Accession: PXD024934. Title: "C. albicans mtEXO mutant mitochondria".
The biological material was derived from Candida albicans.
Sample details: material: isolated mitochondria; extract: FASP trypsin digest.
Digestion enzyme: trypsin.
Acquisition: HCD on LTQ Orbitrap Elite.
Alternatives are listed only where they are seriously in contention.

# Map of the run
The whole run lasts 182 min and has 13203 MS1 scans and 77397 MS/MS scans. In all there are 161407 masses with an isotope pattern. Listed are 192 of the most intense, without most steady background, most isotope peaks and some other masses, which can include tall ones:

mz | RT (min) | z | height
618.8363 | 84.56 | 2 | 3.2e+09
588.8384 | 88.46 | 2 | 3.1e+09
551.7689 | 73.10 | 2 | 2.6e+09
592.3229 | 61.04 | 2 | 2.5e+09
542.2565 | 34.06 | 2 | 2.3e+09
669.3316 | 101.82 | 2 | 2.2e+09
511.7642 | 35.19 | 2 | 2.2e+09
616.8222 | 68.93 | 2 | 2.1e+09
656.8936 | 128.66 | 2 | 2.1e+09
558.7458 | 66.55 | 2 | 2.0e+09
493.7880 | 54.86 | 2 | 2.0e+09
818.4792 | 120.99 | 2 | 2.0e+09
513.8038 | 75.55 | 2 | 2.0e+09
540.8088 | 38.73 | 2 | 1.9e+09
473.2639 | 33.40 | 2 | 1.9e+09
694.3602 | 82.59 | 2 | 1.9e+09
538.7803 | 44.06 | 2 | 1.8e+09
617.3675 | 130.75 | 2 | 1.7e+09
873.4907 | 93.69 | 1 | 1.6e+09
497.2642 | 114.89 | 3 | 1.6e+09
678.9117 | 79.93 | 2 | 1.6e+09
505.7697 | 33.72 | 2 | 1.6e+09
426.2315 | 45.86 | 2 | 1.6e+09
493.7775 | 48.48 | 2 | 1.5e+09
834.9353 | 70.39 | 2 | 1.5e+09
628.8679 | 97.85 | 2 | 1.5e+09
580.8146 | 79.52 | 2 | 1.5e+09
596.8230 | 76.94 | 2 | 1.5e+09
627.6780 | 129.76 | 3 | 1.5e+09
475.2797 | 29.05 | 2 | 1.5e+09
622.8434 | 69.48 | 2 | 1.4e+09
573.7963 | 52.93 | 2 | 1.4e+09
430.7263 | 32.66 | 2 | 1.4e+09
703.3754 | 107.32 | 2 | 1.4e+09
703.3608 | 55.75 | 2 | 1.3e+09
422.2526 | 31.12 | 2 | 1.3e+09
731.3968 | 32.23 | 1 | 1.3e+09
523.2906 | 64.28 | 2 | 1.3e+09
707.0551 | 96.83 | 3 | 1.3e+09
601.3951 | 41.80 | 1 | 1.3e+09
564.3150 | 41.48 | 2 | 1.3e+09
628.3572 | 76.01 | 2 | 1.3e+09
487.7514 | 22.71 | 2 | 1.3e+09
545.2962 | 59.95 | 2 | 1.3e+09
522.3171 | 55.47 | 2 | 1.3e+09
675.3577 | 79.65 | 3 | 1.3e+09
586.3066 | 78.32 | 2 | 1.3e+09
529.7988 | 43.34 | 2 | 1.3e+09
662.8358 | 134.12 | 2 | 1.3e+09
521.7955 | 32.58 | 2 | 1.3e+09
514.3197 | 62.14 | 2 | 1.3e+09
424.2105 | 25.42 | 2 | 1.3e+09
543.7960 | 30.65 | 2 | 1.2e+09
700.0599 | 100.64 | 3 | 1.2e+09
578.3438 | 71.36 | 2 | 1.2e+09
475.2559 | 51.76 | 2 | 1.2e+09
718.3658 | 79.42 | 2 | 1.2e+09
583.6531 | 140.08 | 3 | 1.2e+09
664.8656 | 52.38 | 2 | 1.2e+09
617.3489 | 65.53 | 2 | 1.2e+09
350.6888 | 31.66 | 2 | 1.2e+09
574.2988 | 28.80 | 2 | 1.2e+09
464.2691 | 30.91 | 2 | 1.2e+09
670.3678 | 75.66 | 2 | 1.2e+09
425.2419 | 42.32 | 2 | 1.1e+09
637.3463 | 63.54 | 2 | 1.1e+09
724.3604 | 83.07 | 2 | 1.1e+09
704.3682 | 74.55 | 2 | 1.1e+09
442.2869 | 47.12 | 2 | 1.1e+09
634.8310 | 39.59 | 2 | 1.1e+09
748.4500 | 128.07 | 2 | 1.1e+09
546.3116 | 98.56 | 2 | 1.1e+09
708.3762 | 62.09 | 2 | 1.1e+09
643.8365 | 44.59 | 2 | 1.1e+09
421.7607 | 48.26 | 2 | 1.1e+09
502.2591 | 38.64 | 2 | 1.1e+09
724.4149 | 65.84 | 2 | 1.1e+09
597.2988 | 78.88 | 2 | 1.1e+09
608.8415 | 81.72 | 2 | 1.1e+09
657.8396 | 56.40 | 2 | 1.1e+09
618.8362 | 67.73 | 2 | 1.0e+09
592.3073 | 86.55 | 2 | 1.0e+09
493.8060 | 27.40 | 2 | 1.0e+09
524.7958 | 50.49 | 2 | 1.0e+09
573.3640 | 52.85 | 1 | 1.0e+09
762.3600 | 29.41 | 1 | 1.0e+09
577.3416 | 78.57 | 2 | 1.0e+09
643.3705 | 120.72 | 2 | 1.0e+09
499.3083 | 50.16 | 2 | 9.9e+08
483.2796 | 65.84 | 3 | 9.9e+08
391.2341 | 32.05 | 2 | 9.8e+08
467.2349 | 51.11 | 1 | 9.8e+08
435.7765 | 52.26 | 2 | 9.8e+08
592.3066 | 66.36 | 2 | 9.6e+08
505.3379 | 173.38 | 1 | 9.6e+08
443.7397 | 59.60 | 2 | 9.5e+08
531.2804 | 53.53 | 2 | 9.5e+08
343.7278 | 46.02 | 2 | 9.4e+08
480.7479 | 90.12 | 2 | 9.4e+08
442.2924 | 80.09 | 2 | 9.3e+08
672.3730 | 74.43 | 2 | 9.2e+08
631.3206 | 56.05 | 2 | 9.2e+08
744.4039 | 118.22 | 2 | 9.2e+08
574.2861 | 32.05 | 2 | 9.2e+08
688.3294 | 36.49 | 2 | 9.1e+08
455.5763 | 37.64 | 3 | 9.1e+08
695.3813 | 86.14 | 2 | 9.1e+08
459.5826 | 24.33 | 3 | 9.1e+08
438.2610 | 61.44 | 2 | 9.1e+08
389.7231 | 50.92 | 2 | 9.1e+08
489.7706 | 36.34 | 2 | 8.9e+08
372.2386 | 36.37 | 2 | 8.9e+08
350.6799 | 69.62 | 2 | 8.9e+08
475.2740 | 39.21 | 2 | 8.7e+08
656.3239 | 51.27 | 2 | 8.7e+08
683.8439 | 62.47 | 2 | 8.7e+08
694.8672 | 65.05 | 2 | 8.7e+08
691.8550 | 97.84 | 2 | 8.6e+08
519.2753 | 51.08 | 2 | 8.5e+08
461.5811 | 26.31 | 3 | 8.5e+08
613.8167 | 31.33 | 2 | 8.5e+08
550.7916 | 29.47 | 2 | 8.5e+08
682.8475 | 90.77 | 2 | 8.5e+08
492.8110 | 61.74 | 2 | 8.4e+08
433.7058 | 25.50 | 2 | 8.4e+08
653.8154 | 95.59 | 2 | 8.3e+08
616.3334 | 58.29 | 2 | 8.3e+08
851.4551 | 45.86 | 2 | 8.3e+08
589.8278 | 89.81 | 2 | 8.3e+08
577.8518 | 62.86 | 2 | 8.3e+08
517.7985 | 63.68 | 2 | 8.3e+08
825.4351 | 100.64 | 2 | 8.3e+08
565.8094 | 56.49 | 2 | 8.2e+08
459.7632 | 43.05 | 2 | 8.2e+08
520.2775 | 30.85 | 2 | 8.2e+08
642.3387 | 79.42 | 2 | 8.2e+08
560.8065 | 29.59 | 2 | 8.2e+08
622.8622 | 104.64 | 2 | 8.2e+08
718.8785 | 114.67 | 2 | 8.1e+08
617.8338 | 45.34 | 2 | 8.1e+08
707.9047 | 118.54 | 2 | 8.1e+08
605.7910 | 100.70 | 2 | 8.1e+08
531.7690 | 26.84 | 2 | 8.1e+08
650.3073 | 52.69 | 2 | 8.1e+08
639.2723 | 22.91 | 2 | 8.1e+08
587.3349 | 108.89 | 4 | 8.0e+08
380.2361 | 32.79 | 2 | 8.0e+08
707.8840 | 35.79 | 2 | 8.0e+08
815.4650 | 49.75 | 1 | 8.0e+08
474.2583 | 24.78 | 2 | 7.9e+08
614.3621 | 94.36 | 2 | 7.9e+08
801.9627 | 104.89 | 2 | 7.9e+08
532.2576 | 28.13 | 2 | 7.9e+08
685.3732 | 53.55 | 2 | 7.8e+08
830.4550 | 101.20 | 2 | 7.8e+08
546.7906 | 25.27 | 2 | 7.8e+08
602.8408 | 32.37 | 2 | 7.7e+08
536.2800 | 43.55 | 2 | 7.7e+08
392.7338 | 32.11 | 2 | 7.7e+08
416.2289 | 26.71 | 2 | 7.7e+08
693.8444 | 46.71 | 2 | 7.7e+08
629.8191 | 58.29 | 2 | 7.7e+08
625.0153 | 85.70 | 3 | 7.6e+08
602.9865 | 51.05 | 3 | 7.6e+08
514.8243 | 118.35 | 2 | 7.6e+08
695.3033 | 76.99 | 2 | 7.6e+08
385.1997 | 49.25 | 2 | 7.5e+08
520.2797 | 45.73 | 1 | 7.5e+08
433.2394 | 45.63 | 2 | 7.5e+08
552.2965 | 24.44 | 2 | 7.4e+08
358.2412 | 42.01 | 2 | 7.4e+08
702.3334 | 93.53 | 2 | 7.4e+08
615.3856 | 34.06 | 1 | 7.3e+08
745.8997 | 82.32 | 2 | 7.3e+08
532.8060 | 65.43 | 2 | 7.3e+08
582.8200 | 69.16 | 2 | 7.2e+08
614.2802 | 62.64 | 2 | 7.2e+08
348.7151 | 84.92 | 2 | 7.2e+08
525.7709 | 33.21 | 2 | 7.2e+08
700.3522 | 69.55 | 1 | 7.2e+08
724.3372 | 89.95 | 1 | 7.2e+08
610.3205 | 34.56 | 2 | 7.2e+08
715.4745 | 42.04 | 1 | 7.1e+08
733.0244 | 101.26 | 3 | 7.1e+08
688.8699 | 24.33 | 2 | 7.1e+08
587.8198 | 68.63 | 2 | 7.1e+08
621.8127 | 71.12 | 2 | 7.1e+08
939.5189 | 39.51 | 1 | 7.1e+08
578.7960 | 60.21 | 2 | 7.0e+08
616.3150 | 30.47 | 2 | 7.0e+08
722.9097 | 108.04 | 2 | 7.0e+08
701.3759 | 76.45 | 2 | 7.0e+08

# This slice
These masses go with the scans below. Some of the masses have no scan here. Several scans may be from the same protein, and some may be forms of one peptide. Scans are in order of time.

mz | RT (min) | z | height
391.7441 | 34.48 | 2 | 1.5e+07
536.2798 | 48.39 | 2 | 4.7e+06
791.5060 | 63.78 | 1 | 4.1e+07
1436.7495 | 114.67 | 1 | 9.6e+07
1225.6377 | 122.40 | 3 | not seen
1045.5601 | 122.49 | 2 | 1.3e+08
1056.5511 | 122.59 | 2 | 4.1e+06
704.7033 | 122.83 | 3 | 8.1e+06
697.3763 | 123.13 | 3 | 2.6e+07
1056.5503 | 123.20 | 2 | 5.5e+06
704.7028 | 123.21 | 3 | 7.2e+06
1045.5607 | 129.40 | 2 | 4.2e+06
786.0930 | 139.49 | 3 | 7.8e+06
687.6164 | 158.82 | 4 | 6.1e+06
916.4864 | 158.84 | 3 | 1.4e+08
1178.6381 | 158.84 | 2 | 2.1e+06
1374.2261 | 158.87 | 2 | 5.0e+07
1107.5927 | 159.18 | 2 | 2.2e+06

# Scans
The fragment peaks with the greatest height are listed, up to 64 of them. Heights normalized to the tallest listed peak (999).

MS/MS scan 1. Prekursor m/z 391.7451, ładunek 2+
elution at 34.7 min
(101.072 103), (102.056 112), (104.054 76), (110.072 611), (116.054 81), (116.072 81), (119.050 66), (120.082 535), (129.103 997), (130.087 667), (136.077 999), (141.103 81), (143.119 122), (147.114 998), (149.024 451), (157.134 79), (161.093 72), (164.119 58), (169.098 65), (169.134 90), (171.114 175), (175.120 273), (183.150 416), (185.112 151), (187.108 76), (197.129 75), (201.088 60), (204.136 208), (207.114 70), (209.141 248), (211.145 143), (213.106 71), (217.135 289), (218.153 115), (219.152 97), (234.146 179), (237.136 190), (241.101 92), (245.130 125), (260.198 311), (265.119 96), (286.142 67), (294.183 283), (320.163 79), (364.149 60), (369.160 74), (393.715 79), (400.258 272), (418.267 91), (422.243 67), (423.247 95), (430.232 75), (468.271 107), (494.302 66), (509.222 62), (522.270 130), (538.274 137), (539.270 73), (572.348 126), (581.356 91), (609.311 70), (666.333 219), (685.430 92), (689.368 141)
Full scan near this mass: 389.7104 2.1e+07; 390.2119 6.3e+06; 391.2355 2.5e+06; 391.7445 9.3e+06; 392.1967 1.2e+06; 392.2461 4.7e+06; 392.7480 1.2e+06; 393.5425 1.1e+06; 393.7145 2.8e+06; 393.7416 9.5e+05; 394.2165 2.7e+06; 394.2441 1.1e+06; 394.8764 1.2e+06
Matches:
- PLATPVGK (near certain, 98%)
Fragment matches: y1-H2O = 129.10, y1-NH3 = 130.09, y1 = 147.11, a2 = 183.15, y2-NH3 = 187.11, y2 = 204.14, b2 = 211.15, y4 = 400.26, y6 = 572.35, y7 = 685.43

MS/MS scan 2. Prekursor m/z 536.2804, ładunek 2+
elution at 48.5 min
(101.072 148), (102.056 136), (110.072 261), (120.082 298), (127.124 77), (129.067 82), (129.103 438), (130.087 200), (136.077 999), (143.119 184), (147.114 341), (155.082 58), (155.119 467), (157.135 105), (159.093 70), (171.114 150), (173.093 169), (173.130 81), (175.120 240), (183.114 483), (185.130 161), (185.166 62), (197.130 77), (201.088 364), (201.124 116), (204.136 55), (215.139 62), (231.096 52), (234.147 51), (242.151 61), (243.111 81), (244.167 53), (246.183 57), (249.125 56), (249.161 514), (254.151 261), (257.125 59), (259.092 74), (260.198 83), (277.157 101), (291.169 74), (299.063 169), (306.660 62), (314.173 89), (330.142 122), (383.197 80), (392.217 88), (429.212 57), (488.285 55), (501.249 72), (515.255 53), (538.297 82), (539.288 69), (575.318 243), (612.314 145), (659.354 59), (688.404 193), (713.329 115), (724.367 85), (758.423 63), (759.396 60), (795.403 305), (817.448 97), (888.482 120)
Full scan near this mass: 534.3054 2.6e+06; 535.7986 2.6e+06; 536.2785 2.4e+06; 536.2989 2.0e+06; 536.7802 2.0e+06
Matches:
- YIAGQFTGSK (near certain, 99%)
Fragment matches: Imm-Q = 101.07, Imm-F = 120.08, y1-H2O = 129.10, y1-NH3 = 130.09, Imm-Y = 136.08, y1 = 147.11, y2 = 234.15, internal IAG = 242.15, a2 = 249.16, internal AGQ = 257.13, b2 = 277.16, y3 = 291.17, y4 = 392.22, y5 = 539.29, y7 = 724.37, y8 = 795.40

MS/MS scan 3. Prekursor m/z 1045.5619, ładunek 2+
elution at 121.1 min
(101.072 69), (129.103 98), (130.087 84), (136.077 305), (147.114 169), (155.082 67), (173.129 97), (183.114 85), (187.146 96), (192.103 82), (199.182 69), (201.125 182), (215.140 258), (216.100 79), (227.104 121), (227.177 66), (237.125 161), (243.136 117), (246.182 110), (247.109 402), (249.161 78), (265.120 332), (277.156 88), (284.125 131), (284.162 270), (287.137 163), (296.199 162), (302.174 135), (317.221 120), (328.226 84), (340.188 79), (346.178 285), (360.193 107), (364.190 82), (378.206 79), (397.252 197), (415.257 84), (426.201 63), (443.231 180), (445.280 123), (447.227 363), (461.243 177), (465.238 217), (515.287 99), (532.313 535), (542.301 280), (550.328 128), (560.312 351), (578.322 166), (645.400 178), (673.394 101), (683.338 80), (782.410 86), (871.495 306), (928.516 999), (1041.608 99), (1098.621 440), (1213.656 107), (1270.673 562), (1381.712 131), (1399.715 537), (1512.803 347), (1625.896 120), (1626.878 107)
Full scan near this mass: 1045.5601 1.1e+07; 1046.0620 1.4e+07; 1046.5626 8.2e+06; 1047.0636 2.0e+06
Matches:
- YTVTLIEGDGIGPEISQAVK (near certain, 99%)
Fragment matches: Imm-Q = 101.07, y1-H2O = 129.10, y1-NH3 = 130.09, Imm-Y = 136.08, y1 = 147.11, internal GP = 155.08, internal TV-CO = 173.13, internal TV-H2O = 183.11, internal TL-CO = 187.15, internal LI-CO = 199.18, internal TV = 201.13, internal TL = 215.14, internal SQ = 216.10, internal PE = 227.10, internal LI = 227.18, a2 = 237.13, internal IE = 243.14, y2 = 246.18, b2-H2O = 247.11, b2 = 265.12, internal GPE = 284.13, internal TVT-H2O = 284.16, internal SQA = 287.14, internal TVT = 302.17, y3 = 317.22, internal TLI = 328.23, internal PEI = 340.19, b3-H2O = 346.18, b3 = 364.19, internal TVTL = 415.26, y4 = 445.28, b4-H2O = 447.23, b4 = 465.24, y5-NH3 = 515.29, y5 = 532.31, a5 = 550.33, b5-H2O = 560.31, b5 = 578.32, y6 = 645.40, b6-H2O = 673.39, y8 = 871.50, y9 = 928.52, y10 = 1041.61, y11 = 1098.62, y12 = 1213.66, y13 = 1270.67, y14-H2O = 1381.71, y14 = 1399.72, y15 = 1512.80, y16 = 1625.90

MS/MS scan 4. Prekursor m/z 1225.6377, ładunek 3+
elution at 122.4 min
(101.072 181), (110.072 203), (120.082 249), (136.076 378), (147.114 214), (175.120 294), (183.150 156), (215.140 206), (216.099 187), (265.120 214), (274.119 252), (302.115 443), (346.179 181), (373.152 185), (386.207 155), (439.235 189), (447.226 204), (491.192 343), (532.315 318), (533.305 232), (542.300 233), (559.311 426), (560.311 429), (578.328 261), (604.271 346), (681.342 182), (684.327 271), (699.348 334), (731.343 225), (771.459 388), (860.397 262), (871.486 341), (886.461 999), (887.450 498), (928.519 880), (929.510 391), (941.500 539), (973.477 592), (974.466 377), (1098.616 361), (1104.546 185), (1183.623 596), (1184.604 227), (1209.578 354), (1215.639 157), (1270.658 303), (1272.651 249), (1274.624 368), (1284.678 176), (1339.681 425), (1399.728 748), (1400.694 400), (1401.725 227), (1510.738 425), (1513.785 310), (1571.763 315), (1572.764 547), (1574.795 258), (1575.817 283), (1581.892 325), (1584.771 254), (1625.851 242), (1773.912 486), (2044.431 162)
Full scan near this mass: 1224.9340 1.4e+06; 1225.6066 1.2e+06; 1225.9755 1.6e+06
Matches:
- SYIAGQFTGSKGSDGKYTVTLIEGDGIGPEISQAVK via the M+1 peak (very likely, 90%)
Fragment matches: Imm-Q = 101.07, Imm-F = 120.08, Imm-Y = 136.08, y1 = 147.11, b3-H2O = 346.18, internal SQAV = 386.21, y5 = 532.32, y8 = 871.49, y9 = 928.52, b19++ = 974.47, y11 = 1098.62, y13 = 1270.66, y14 = 1399.73, b31++ = 1571.76, b16 = 1584.77, y16 = 1625.85

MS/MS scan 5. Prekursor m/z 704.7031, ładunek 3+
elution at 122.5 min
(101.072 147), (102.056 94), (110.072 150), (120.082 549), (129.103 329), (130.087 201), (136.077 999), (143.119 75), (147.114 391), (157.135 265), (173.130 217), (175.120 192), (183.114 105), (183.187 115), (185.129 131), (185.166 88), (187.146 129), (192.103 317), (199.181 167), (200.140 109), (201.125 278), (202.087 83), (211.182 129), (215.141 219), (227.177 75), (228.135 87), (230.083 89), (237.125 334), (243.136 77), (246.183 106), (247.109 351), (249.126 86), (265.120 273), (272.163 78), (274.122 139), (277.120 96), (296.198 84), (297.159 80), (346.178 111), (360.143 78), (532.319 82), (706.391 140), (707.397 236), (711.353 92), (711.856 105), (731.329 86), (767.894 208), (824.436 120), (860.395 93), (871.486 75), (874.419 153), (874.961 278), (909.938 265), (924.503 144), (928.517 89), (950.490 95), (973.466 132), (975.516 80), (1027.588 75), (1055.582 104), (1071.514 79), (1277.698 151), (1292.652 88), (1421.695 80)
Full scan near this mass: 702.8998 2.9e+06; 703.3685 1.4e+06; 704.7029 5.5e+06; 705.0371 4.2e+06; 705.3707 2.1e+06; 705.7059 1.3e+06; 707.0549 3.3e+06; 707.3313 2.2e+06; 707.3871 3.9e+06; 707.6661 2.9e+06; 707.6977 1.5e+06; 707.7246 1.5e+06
Relative to scan 3, the neutral mass is about 21.98 Da heavier. Shared peaks include that scan's b2, y1, y2, y8 and y9. Moved by the same mass: that scan's y13 to 1292.65, y14 to 1421.70.
Matches:
- YTVTLIEGDGIGPEISQAVK with a sodium ion in place of a proton (+21.982 Da); the site is not settled (very likely, 90%)
Fragment matches: Imm-Q = 101.07, Imm-E = 102.06, y1-H2O = 129.10, y1-NH3 = 130.09, Imm-Y = 136.08, y1 = 147.11, internal GIG = 228.14, a2 = 237.13, y2 = 246.18, b2-H2O = 247.11, b2 = 265.12, b3-H2O = 346.18, y14++ = 711.35, y14++ M+1 = 711.86, y15++ = 767.89, y16++ = 824.44, y8 = 871.49, y17++ = 874.96, y18++ = 924.50, y9 = 928.52, y13 = 1292.65, y14 = 1421.70

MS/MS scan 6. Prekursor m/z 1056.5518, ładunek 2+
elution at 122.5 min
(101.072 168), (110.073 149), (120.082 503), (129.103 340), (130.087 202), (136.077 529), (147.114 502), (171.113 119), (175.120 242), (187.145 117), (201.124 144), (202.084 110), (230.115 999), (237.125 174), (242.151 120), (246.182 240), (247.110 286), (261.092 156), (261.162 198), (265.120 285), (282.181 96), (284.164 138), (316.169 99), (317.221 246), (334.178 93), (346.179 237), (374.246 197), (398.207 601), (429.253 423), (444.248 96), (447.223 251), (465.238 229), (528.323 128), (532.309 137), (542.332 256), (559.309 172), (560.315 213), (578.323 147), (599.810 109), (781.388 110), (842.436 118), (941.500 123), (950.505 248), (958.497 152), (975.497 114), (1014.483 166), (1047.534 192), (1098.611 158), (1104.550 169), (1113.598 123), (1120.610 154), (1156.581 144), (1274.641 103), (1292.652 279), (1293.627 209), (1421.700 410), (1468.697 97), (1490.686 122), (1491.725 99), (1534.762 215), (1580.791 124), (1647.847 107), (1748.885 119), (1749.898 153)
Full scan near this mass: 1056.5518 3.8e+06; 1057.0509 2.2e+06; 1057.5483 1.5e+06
The same neutral mass as scan 5, at another charge and at about the same time. Shared peaks include scan 5's b2, y1, y2, y13 and y14.
Matches:
- YTVTLIEGDGIGPEISQAVK + a sodium ion in place of a proton (+21.982 Da) (site open) (very likely, 90%)
Fragment matches: Imm-Q = 101.07, y1-H2O = 129.10, y1-NH3 = 130.09, Imm-Y = 136.08, y1 = 147.11, internal GI = 171.11, internal TV = 201.12, a2 = 237.13, y2 = 246.18, b2-H2O = 247.11, b2 = 265.12, y3 = 317.22, b3-H2O = 346.18, b4-H2O = 447.22, b4 = 465.24, y5 = 532.31, b5-H2O = 560.32, b5 = 578.32, b9 = 1014.48, precursor-H2O++ = 1047.53, y11 = 1098.61, y13-H2O = 1274.64, y13 = 1292.65, y14 = 1421.70, y15 = 1534.76, b15 = 1580.79, y16 = 1647.85

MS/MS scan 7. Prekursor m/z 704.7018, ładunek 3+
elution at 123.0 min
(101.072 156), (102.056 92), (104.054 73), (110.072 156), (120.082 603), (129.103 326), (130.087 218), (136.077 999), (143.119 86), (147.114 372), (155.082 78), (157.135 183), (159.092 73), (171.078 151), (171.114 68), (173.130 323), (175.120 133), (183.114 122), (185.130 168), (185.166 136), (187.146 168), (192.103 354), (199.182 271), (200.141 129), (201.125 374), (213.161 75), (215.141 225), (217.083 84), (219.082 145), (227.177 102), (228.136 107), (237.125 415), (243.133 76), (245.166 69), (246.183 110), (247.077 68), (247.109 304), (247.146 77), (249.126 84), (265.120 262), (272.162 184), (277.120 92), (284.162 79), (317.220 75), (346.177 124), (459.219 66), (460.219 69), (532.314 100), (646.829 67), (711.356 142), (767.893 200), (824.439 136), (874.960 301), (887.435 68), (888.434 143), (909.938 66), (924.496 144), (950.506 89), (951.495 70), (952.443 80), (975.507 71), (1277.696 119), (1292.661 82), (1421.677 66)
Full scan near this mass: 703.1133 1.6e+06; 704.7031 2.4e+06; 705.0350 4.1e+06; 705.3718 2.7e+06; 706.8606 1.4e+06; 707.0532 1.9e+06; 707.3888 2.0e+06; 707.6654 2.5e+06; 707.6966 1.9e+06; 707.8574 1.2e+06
Same precursor as scan 5. The peaks in common include scan 5's y1, y2, y13, y14++, y15++, y16++, y17++ and y18++.
Matches:
- YTVTLIEGDGIGPEISQAVK with a sodium ion in place of a proton (+21.982 Da) (unlocalised) (very likely, 90%)
Fragment matches: Imm-Q = 101.07, Imm-E = 102.06, y1-H2O = 129.10, y1-NH3 = 130.09, Imm-Y = 136.08, y1 = 147.11, internal GIG = 228.14, a2 = 237.13, y2 = 246.18, b2-H2O = 247.11, b2 = 265.12, y3 = 317.22, b3-H2O = 346.18, y5 = 532.31, y13++ = 646.83, y14++ = 711.36, y15++ = 767.89, y16++ = 824.44, y17++ = 874.96, y18++ = 924.50, y13 = 1292.66

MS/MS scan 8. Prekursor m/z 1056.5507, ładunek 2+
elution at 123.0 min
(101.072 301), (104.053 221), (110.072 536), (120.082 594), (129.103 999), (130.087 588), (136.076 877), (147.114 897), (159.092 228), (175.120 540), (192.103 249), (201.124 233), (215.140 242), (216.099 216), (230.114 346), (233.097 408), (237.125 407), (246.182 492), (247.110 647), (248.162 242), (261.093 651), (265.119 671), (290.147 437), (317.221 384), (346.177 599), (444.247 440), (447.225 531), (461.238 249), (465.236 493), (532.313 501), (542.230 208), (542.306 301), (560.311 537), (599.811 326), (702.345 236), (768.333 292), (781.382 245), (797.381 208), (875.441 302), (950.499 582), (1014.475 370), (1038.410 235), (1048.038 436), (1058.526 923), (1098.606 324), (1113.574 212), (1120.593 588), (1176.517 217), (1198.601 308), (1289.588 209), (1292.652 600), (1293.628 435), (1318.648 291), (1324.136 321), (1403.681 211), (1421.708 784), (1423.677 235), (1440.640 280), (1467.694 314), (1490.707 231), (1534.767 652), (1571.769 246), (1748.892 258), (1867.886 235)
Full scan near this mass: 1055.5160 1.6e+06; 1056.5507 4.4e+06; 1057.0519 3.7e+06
Same neutral mass as scan 5, in a different charge state. A modification may sit on another residue here, which would move the fragments between the two sites. The peaks in common include that scan's b2, y1, y2, y13 and y14.
Matches:
- YTVTLIEGDGIGPEISQAVK + a sodium ion in place of a proton (+21.982 Da) (site open) (very likely, 90%)
Fragment matches: Imm-Q = 101.07, y1-H2O = 129.10, y1-NH3 = 130.09, Imm-Y = 136.08, y1 = 147.11, internal TV = 201.12, internal TL = 215.14, internal SQ = 216.10, a2 = 237.13, y2 = 246.18, b2-H2O = 247.11, b2 = 265.12, y3 = 317.22, b3-H2O = 346.18, b4-H2O = 447.23, b4 = 465.24, y5 = 532.31, b5-H2O = 560.31, y14-H2O++ = 702.35, y9 = 950.50, precursor-NH3++ = 1048.04, y11 = 1120.59, y13 = 1292.65, y14-H2O = 1403.68, y14 = 1421.71, b14 = 1467.69, y15 = 1534.77, y17 = 1748.89

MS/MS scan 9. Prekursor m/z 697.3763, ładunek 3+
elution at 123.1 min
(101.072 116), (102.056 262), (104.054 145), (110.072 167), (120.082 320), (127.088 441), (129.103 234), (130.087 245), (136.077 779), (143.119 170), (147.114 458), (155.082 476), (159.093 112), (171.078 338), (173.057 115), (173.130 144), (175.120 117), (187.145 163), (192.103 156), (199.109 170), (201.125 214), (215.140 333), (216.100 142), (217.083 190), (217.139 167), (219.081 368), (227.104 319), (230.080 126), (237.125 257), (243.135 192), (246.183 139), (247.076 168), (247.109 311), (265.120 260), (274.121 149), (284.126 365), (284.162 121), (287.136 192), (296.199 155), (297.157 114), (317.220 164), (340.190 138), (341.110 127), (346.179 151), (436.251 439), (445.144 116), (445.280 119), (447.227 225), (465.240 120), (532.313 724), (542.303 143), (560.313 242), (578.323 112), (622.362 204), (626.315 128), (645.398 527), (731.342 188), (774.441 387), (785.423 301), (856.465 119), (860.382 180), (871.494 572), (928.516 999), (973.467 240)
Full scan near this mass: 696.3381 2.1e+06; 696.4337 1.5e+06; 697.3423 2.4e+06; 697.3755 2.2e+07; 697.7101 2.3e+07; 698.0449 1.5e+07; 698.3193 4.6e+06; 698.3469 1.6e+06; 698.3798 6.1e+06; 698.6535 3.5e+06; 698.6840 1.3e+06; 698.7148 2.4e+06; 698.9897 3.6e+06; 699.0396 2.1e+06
The same neutral mass as scan 3, in a different charge state, but 2 min later. Recurring here: scan 3's y1, y2, y3, y4, y5, y6, y8 and y9.
Matches:
- YTVTLIEGDGIGPEISQAVK (near certain, 99%)
Fragment matches: Imm-Q = 101.07, Imm-E = 102.06, internal GP-CO = 127.09, y1-H2O = 129.10, y1-NH3 = 130.09, Imm-Y = 136.08, y1 = 147.11, internal GP = 155.08, internal GD = 173.06, internal TV-CO = 173.13, internal TL-CO = 187.15, internal PE-CO = 199.11, internal TV = 201.13, internal TL = 215.14, internal SQ = 216.10, internal PE = 227.10, internal GDG = 230.08, a2 = 237.13, internal IE = 243.14, y2 = 246.18, b2-H2O = 247.11, b2 = 265.12, internal GPE = 284.13, internal SQA = 287.14, y3 = 317.22, internal PEI = 340.19, b3-H2O = 346.18, y8++ = 436.25, y4 = 445.28, b4-H2O = 447.23, b4 = 465.24, y5 = 532.31, b5-H2O = 560.31, b5 = 578.32, internal PEISQA = 626.32, y6 = 645.40, y7 = 774.44, y8 = 871.49, y9 = 928.52

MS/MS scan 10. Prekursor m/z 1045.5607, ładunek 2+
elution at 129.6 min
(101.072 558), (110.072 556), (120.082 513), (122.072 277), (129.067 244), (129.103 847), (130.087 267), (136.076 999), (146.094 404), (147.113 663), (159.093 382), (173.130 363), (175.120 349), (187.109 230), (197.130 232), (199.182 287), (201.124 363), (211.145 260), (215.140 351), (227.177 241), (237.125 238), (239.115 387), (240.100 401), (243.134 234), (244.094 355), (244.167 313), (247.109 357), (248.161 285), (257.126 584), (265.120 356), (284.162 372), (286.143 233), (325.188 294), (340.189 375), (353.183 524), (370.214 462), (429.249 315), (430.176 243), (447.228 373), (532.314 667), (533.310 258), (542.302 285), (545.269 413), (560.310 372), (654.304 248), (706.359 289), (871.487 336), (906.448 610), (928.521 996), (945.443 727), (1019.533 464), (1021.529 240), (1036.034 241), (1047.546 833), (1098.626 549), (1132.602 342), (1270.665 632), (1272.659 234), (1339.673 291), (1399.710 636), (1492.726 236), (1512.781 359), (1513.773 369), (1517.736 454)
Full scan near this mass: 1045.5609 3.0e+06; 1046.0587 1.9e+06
The same neutral mass as scan 9, at another charge, but 7 min later. The peaks in common include scan 9's b2, y1, y5, y8 and y9.
Matches:
- YTVTLIEGDGIGPEISQAVK (very likely, 90%)
Fragment matches: Imm-Q = 101.07, y1-H2O = 129.10, y1-NH3 = 130.09, Imm-Y = 136.08, y1 = 147.11, a2 = 237.13, b2-H2O = 247.11, b2 = 265.12, internal DGI = 286.14, internal GIGP = 325.19, internal PEI = 340.19, b4-H2O = 447.23, y5 = 532.31, b5-H2O = 560.31, y8 = 871.49, y9 = 928.52, y11 = 1098.63, y13 = 1270.67, y14 = 1399.71, y15 = 1512.78, y15 M+1 = 1513.77

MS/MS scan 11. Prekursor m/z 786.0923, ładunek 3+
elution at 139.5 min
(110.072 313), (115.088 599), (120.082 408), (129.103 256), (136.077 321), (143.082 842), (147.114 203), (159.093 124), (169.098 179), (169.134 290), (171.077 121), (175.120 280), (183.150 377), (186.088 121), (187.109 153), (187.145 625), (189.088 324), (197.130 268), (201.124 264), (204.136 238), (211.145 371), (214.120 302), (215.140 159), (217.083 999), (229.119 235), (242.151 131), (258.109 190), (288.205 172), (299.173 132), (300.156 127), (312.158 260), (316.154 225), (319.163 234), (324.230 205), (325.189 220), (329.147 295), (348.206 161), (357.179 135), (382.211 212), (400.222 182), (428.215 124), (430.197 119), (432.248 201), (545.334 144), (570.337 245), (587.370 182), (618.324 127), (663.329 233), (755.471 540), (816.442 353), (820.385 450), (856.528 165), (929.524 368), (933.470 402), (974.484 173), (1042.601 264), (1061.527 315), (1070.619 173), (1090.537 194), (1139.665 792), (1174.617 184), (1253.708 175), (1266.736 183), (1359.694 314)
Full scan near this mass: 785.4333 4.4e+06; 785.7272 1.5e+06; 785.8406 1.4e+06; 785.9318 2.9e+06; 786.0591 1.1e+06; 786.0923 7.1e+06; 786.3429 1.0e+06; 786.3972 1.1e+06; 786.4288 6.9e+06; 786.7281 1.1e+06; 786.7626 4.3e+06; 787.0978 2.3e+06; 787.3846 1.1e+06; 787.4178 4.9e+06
Matches:
- AAADVPIHWEPVDVTPLLIDGK (near certain, 99%)
Fragment matches: Imm-H = 110.07, a2 = 115.09, y1-H2O = 129.10, b2 = 143.08, y1 = 147.11, Imm-W = 159.09, y2-NH3 = 187.11, y2 = 204.14, b3 = 214.12, internal AAD = 258.11, internal DVP = 312.16, internal DVT = 316.15, y3 = 319.16, internal PLL = 324.23, b4 = 329.15, internal PIH = 348.21, internal AADV = 357.18, a5 = 400.22, b5 = 428.22, y4 = 432.25, y5 = 545.33, internal PIHWE = 663.33, y7 = 755.47, y10 = 1070.62, b10 = 1090.54, y12 = 1266.74

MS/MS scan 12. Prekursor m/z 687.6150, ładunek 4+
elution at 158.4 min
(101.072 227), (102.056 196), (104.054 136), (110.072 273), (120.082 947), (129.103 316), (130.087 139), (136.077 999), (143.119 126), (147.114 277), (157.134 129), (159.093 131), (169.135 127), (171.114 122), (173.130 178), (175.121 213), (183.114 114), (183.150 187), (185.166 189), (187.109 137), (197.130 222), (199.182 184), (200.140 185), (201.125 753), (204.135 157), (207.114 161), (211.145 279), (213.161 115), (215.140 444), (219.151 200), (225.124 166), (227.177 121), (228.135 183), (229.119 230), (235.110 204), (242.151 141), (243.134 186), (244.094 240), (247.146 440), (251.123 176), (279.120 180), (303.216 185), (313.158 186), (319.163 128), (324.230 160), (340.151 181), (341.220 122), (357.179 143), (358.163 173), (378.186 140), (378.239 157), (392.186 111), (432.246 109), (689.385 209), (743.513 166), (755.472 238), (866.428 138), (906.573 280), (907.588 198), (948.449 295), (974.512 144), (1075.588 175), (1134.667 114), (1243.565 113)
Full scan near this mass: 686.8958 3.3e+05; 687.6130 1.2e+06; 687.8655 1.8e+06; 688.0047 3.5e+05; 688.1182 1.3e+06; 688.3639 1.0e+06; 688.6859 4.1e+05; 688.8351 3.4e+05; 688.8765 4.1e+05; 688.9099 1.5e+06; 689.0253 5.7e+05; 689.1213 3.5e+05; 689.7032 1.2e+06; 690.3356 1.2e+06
Against scan 11, this peptide measures about 391.18 Da heavier. Shared peaks include scan 11's y1, y2, y3, y4 and y7.
Matches:
- DIYAAADVPIHWEPVDVTPLLIDGK (very likely, 90%)
Fragment matches: Imm-E = 102.06, Imm-H = 110.07, y1-H2O = 129.10, y1-NH3 = 130.09, Imm-Y = 136.08, y1 = 147.11, Imm-W = 159.09, y2-NH3 = 187.11, a2 = 201.13, y2 = 204.14, b2 = 229.12, y3 = 319.16, internal PLL = 324.23, internal AADV = 357.18, y7++ = 378.24, b3 = 392.19, y4 = 432.25, y13-H2O++ = 689.39, y7 = 755.47

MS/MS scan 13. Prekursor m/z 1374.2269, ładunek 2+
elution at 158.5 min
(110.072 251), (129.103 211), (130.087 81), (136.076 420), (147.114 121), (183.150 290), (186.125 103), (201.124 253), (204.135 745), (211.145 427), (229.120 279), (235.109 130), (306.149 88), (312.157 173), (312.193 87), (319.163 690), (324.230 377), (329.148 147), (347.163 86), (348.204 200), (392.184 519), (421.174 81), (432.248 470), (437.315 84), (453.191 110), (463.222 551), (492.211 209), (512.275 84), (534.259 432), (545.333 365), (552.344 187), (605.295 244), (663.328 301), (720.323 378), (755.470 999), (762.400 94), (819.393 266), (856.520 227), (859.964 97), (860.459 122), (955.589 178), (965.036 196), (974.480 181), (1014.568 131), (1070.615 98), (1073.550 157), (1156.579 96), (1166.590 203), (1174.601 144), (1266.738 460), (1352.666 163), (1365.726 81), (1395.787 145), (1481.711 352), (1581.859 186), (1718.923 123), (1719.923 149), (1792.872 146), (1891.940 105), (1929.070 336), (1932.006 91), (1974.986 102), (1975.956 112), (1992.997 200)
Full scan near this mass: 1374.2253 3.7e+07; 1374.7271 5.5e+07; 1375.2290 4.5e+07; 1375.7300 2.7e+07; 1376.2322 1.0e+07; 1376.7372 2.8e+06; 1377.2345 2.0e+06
The same neutral mass as scan 12, in a different charge state and at about the same time. Shared peaks include scan 12's b2, b3, y1, y2, y3, y4 and y7.
Matches:
- DIYAAADVPIHWEPVDVTPLLIDGK (near certain, 99%)
Fragment matches: Imm-H = 110.07, y1-H2O = 129.10, y1-NH3 = 130.09, Imm-Y = 136.08, y1 = 147.11, internal PI-CO = 183.15, y2-H2O = 186.13, a2 = 201.12, y2 = 204.14, internal PI = 211.15, b2 = 229.12, internal YA = 235.11, internal YAA = 306.15, internal DVP = 312.16, internal TPL = 312.19, y3 = 319.16, internal PLL = 324.23, internal AAAD = 329.15, internal PIH = 348.20, b3 = 392.18, y4 = 432.25, internal PLLI = 437.32, internal HWE = 453.19, b4 = 463.22, internal PVDVT = 512.28, b5 = 534.26, y5 = 545.33, internal PLLID = 552.34, b6 = 605.30, internal PIHWE = 663.33, b7 = 720.32, y7 = 755.47, b8 = 819.39, y8 = 856.52, y15++ = 859.96, y15++ M+1 = 860.46, y9 = 955.59, y17++ = 965.04, y18++ = 1014.57, y10 = 1070.62, b11 = 1166.59, y12 = 1266.74, b12 = 1352.67, y13 = 1395.79, b13 = 1481.71, y14 = 1581.86, y15 = 1718.92, y15 M+1 = 1719.92, b16 = 1792.87, b17 = 1891.94, y17 = 1929.07, b18-H2O = 1974.99, b18 = 1993.00

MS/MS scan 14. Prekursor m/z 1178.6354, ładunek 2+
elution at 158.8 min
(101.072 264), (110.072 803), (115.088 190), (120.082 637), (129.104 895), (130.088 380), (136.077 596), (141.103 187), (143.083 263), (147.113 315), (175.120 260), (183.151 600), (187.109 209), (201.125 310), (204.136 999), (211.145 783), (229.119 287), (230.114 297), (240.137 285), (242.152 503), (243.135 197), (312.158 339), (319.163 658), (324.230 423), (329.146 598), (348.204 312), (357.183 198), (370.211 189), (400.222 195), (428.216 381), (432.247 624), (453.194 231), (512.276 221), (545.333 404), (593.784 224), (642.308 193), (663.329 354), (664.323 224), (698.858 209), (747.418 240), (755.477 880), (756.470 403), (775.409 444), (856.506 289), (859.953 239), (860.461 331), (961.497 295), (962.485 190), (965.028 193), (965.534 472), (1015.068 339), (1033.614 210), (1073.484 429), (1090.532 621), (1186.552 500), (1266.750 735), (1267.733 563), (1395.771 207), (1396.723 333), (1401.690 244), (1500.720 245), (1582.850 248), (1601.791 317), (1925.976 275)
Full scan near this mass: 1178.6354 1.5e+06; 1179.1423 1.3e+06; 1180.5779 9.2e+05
Same neutral mass as scan 11, in a different charge state, but 19 min later. Recurring here: scan 11's b10, y1, y2, y3, y4, y5, y7 and y12.
Matches:
- AAADVPIHWEPVDVTPLLIDGK (near certain, 99%)
Fragment matches: Imm-H = 110.07, a2 = 115.09, y1-H2O = 129.10, y1-NH3 = 130.09, b2 = 143.08, y1 = 147.11, internal PI-CO = 183.15, y2-NH3 = 187.11, internal VT = 201.13, y2 = 204.14, internal PI = 211.15, internal ID = 229.12, internal DVP = 312.16, y3 = 319.16, internal PLL = 324.23, b4 = 329.15, internal PIH = 348.20, a5 = 400.22, b5 = 428.22, y4 = 432.25, internal HWE = 453.19, internal PVDVT = 512.28, y5 = 545.33, internal PIHWE = 663.33, a8 = 747.42, y7 = 755.48, b8 = 775.41, y8 = 856.51, y15++ = 859.95, y15++ M+1 = 860.46, b9 = 961.50, y17++ = 965.03, b10 = 1090.53, y12 = 1266.75, y13 = 1395.77, b13 = 1401.69, b14 = 1500.72, b15 = 1601.79

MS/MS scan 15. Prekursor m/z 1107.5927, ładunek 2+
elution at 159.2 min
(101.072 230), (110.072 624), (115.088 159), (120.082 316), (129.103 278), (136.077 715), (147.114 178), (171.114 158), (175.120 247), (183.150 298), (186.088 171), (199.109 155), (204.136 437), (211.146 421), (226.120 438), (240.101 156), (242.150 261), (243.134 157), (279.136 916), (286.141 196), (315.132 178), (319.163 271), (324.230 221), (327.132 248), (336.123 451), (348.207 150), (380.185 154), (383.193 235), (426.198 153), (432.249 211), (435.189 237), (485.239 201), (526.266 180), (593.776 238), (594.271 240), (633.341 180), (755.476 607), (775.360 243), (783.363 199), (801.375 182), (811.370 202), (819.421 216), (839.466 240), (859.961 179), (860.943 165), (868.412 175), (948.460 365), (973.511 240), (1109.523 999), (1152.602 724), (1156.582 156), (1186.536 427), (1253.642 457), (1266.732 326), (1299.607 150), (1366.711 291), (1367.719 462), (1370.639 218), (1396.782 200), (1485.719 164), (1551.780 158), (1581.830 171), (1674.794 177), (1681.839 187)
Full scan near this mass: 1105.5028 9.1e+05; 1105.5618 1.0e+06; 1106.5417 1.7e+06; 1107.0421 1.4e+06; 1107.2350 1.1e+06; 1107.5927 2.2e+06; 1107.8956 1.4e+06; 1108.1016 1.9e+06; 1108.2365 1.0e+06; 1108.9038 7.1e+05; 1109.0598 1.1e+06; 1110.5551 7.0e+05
Against scan 11, the neutral mass is about 142.08 Da lighter. The peaks in common include that scan's y1, y2, y3, y4, y7 and y12. Moved by the same mass: scan 11's b10 to 948.46 (b8 here).
Matches:
- ADVPIHWEPVDVTPLLIDGK (very likely, 90%)
Fragment matches: Imm-H = 110.07, y1-H2O = 129.10, y1 = 147.11, y2 = 204.14, b3 = 286.14, y3 = 319.16, internal PLL = 324.23, internal PIH = 348.21, b4 = 383.19, y4 = 432.25, b6 = 633.34, y7 = 755.48, b7 = 819.42, y15++ = 859.96, b8 = 948.46, y12 = 1266.73

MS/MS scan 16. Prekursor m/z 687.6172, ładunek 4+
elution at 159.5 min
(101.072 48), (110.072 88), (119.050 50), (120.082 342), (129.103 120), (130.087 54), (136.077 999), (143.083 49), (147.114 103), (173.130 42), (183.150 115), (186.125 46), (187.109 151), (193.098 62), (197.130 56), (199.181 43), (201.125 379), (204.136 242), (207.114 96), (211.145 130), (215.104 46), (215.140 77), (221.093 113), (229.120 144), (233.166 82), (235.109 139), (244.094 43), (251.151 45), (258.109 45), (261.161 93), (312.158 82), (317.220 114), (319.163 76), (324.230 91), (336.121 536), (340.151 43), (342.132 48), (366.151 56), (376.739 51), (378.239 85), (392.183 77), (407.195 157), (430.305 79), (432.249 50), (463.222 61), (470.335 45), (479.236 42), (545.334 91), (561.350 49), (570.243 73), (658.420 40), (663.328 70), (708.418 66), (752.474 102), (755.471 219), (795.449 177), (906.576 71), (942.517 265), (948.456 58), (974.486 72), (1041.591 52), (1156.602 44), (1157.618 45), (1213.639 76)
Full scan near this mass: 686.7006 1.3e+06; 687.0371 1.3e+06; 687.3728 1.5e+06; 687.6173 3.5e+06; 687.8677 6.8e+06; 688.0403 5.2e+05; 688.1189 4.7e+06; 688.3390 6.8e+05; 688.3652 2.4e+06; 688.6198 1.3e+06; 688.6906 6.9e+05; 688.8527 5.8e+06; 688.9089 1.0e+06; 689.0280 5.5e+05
Same neutral mass as scan 13, at another charge. Recurring here: scan 13's b3, b4, y1, y2, y3, y4, y5 and y7.
Matches:
- DIYAAADVPIHWEPVDVTPLLIDGK (very likely, 90%)
Fragment matches: Imm-H = 110.07, y1-H2O = 129.10, y1-NH3 = 130.09, Imm-Y = 136.08, y1 = 147.11, y2-H2O = 186.13, y2-NH3 = 187.11, a2 = 201.13, y2 = 204.14, b2 = 229.12, internal AAD = 258.11, internal DVP = 312.16, y3 = 319.16, internal PLL = 324.23, y7++ = 378.24, b3 = 392.18, y4 = 432.25, b4 = 463.22, y5 = 545.33, y6 = 658.42, internal PIHWE = 663.33, y7 = 755.47

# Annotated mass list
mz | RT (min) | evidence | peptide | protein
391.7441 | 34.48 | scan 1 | PLATPVGK | IDH2
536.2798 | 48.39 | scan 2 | YIAGQFTGSK | IDH2
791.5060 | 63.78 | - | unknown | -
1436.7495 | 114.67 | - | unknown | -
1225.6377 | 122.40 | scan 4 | SYIAGQFTGSKGSDGKYTVTLIEGDGIGPEISQAVK via the M+1 peak | IDH2
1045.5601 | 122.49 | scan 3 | YTVTLIEGDGIGPEISQAVK | IDH2
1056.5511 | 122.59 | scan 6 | YTVTLIEGDGIGPEISQAVK, carrying a sodium ion in place of a proton (+21.982 Da) at an undetermined site | IDH2
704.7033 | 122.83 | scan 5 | YTVTLIEGDGIGPEISQAVK plus a sodium ion in place of a proton (+21.982 Da), site not determined | IDH2
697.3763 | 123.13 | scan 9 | YTVTLIEGDGIGPEISQAVK | IDH2
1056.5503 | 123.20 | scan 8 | YTVTLIEGDGIGPEISQAVK plus a sodium ion in place of a proton (+21.982 Da), site not determined | IDH2
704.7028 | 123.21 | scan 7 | YTVTLIEGDGIGPEISQAVK, carrying a sodium ion in place of a proton (+21.982 Da) at an undetermined site | IDH2
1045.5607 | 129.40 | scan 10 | YTVTLIEGDGIGPEISQAVK | IDH2
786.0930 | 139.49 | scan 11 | AAADVPIHWEPVDVTPLLIDGK | IDH2
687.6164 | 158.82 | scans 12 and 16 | DIYAAADVPIHWEPVDVTPLLIDGK | IDH2
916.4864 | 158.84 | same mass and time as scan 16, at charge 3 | DIYAAADVPIHWEPVDVTPLLIDGK | IDH2
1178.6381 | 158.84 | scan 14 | AAADVPIHWEPVDVTPLLIDGK | IDH2
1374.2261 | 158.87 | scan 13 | DIYAAADVPIHWEPVDVTPLLIDGK | IDH2
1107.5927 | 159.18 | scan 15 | ADVPIHWEPVDVTPLLIDGK | IDH2

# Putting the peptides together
- Scans 1, 2, 3, 4, 5, 6, 7, 8, 9, 10, 11, 12, 13, 14, 15 and 16: 7 peptides of Isocitrate dehydrogenase [NAD] subunit 2, mitochondrial (IDH2, A0A1D8PGS5). These scans cover residues 22-82 and 103-110 of its 369 residues.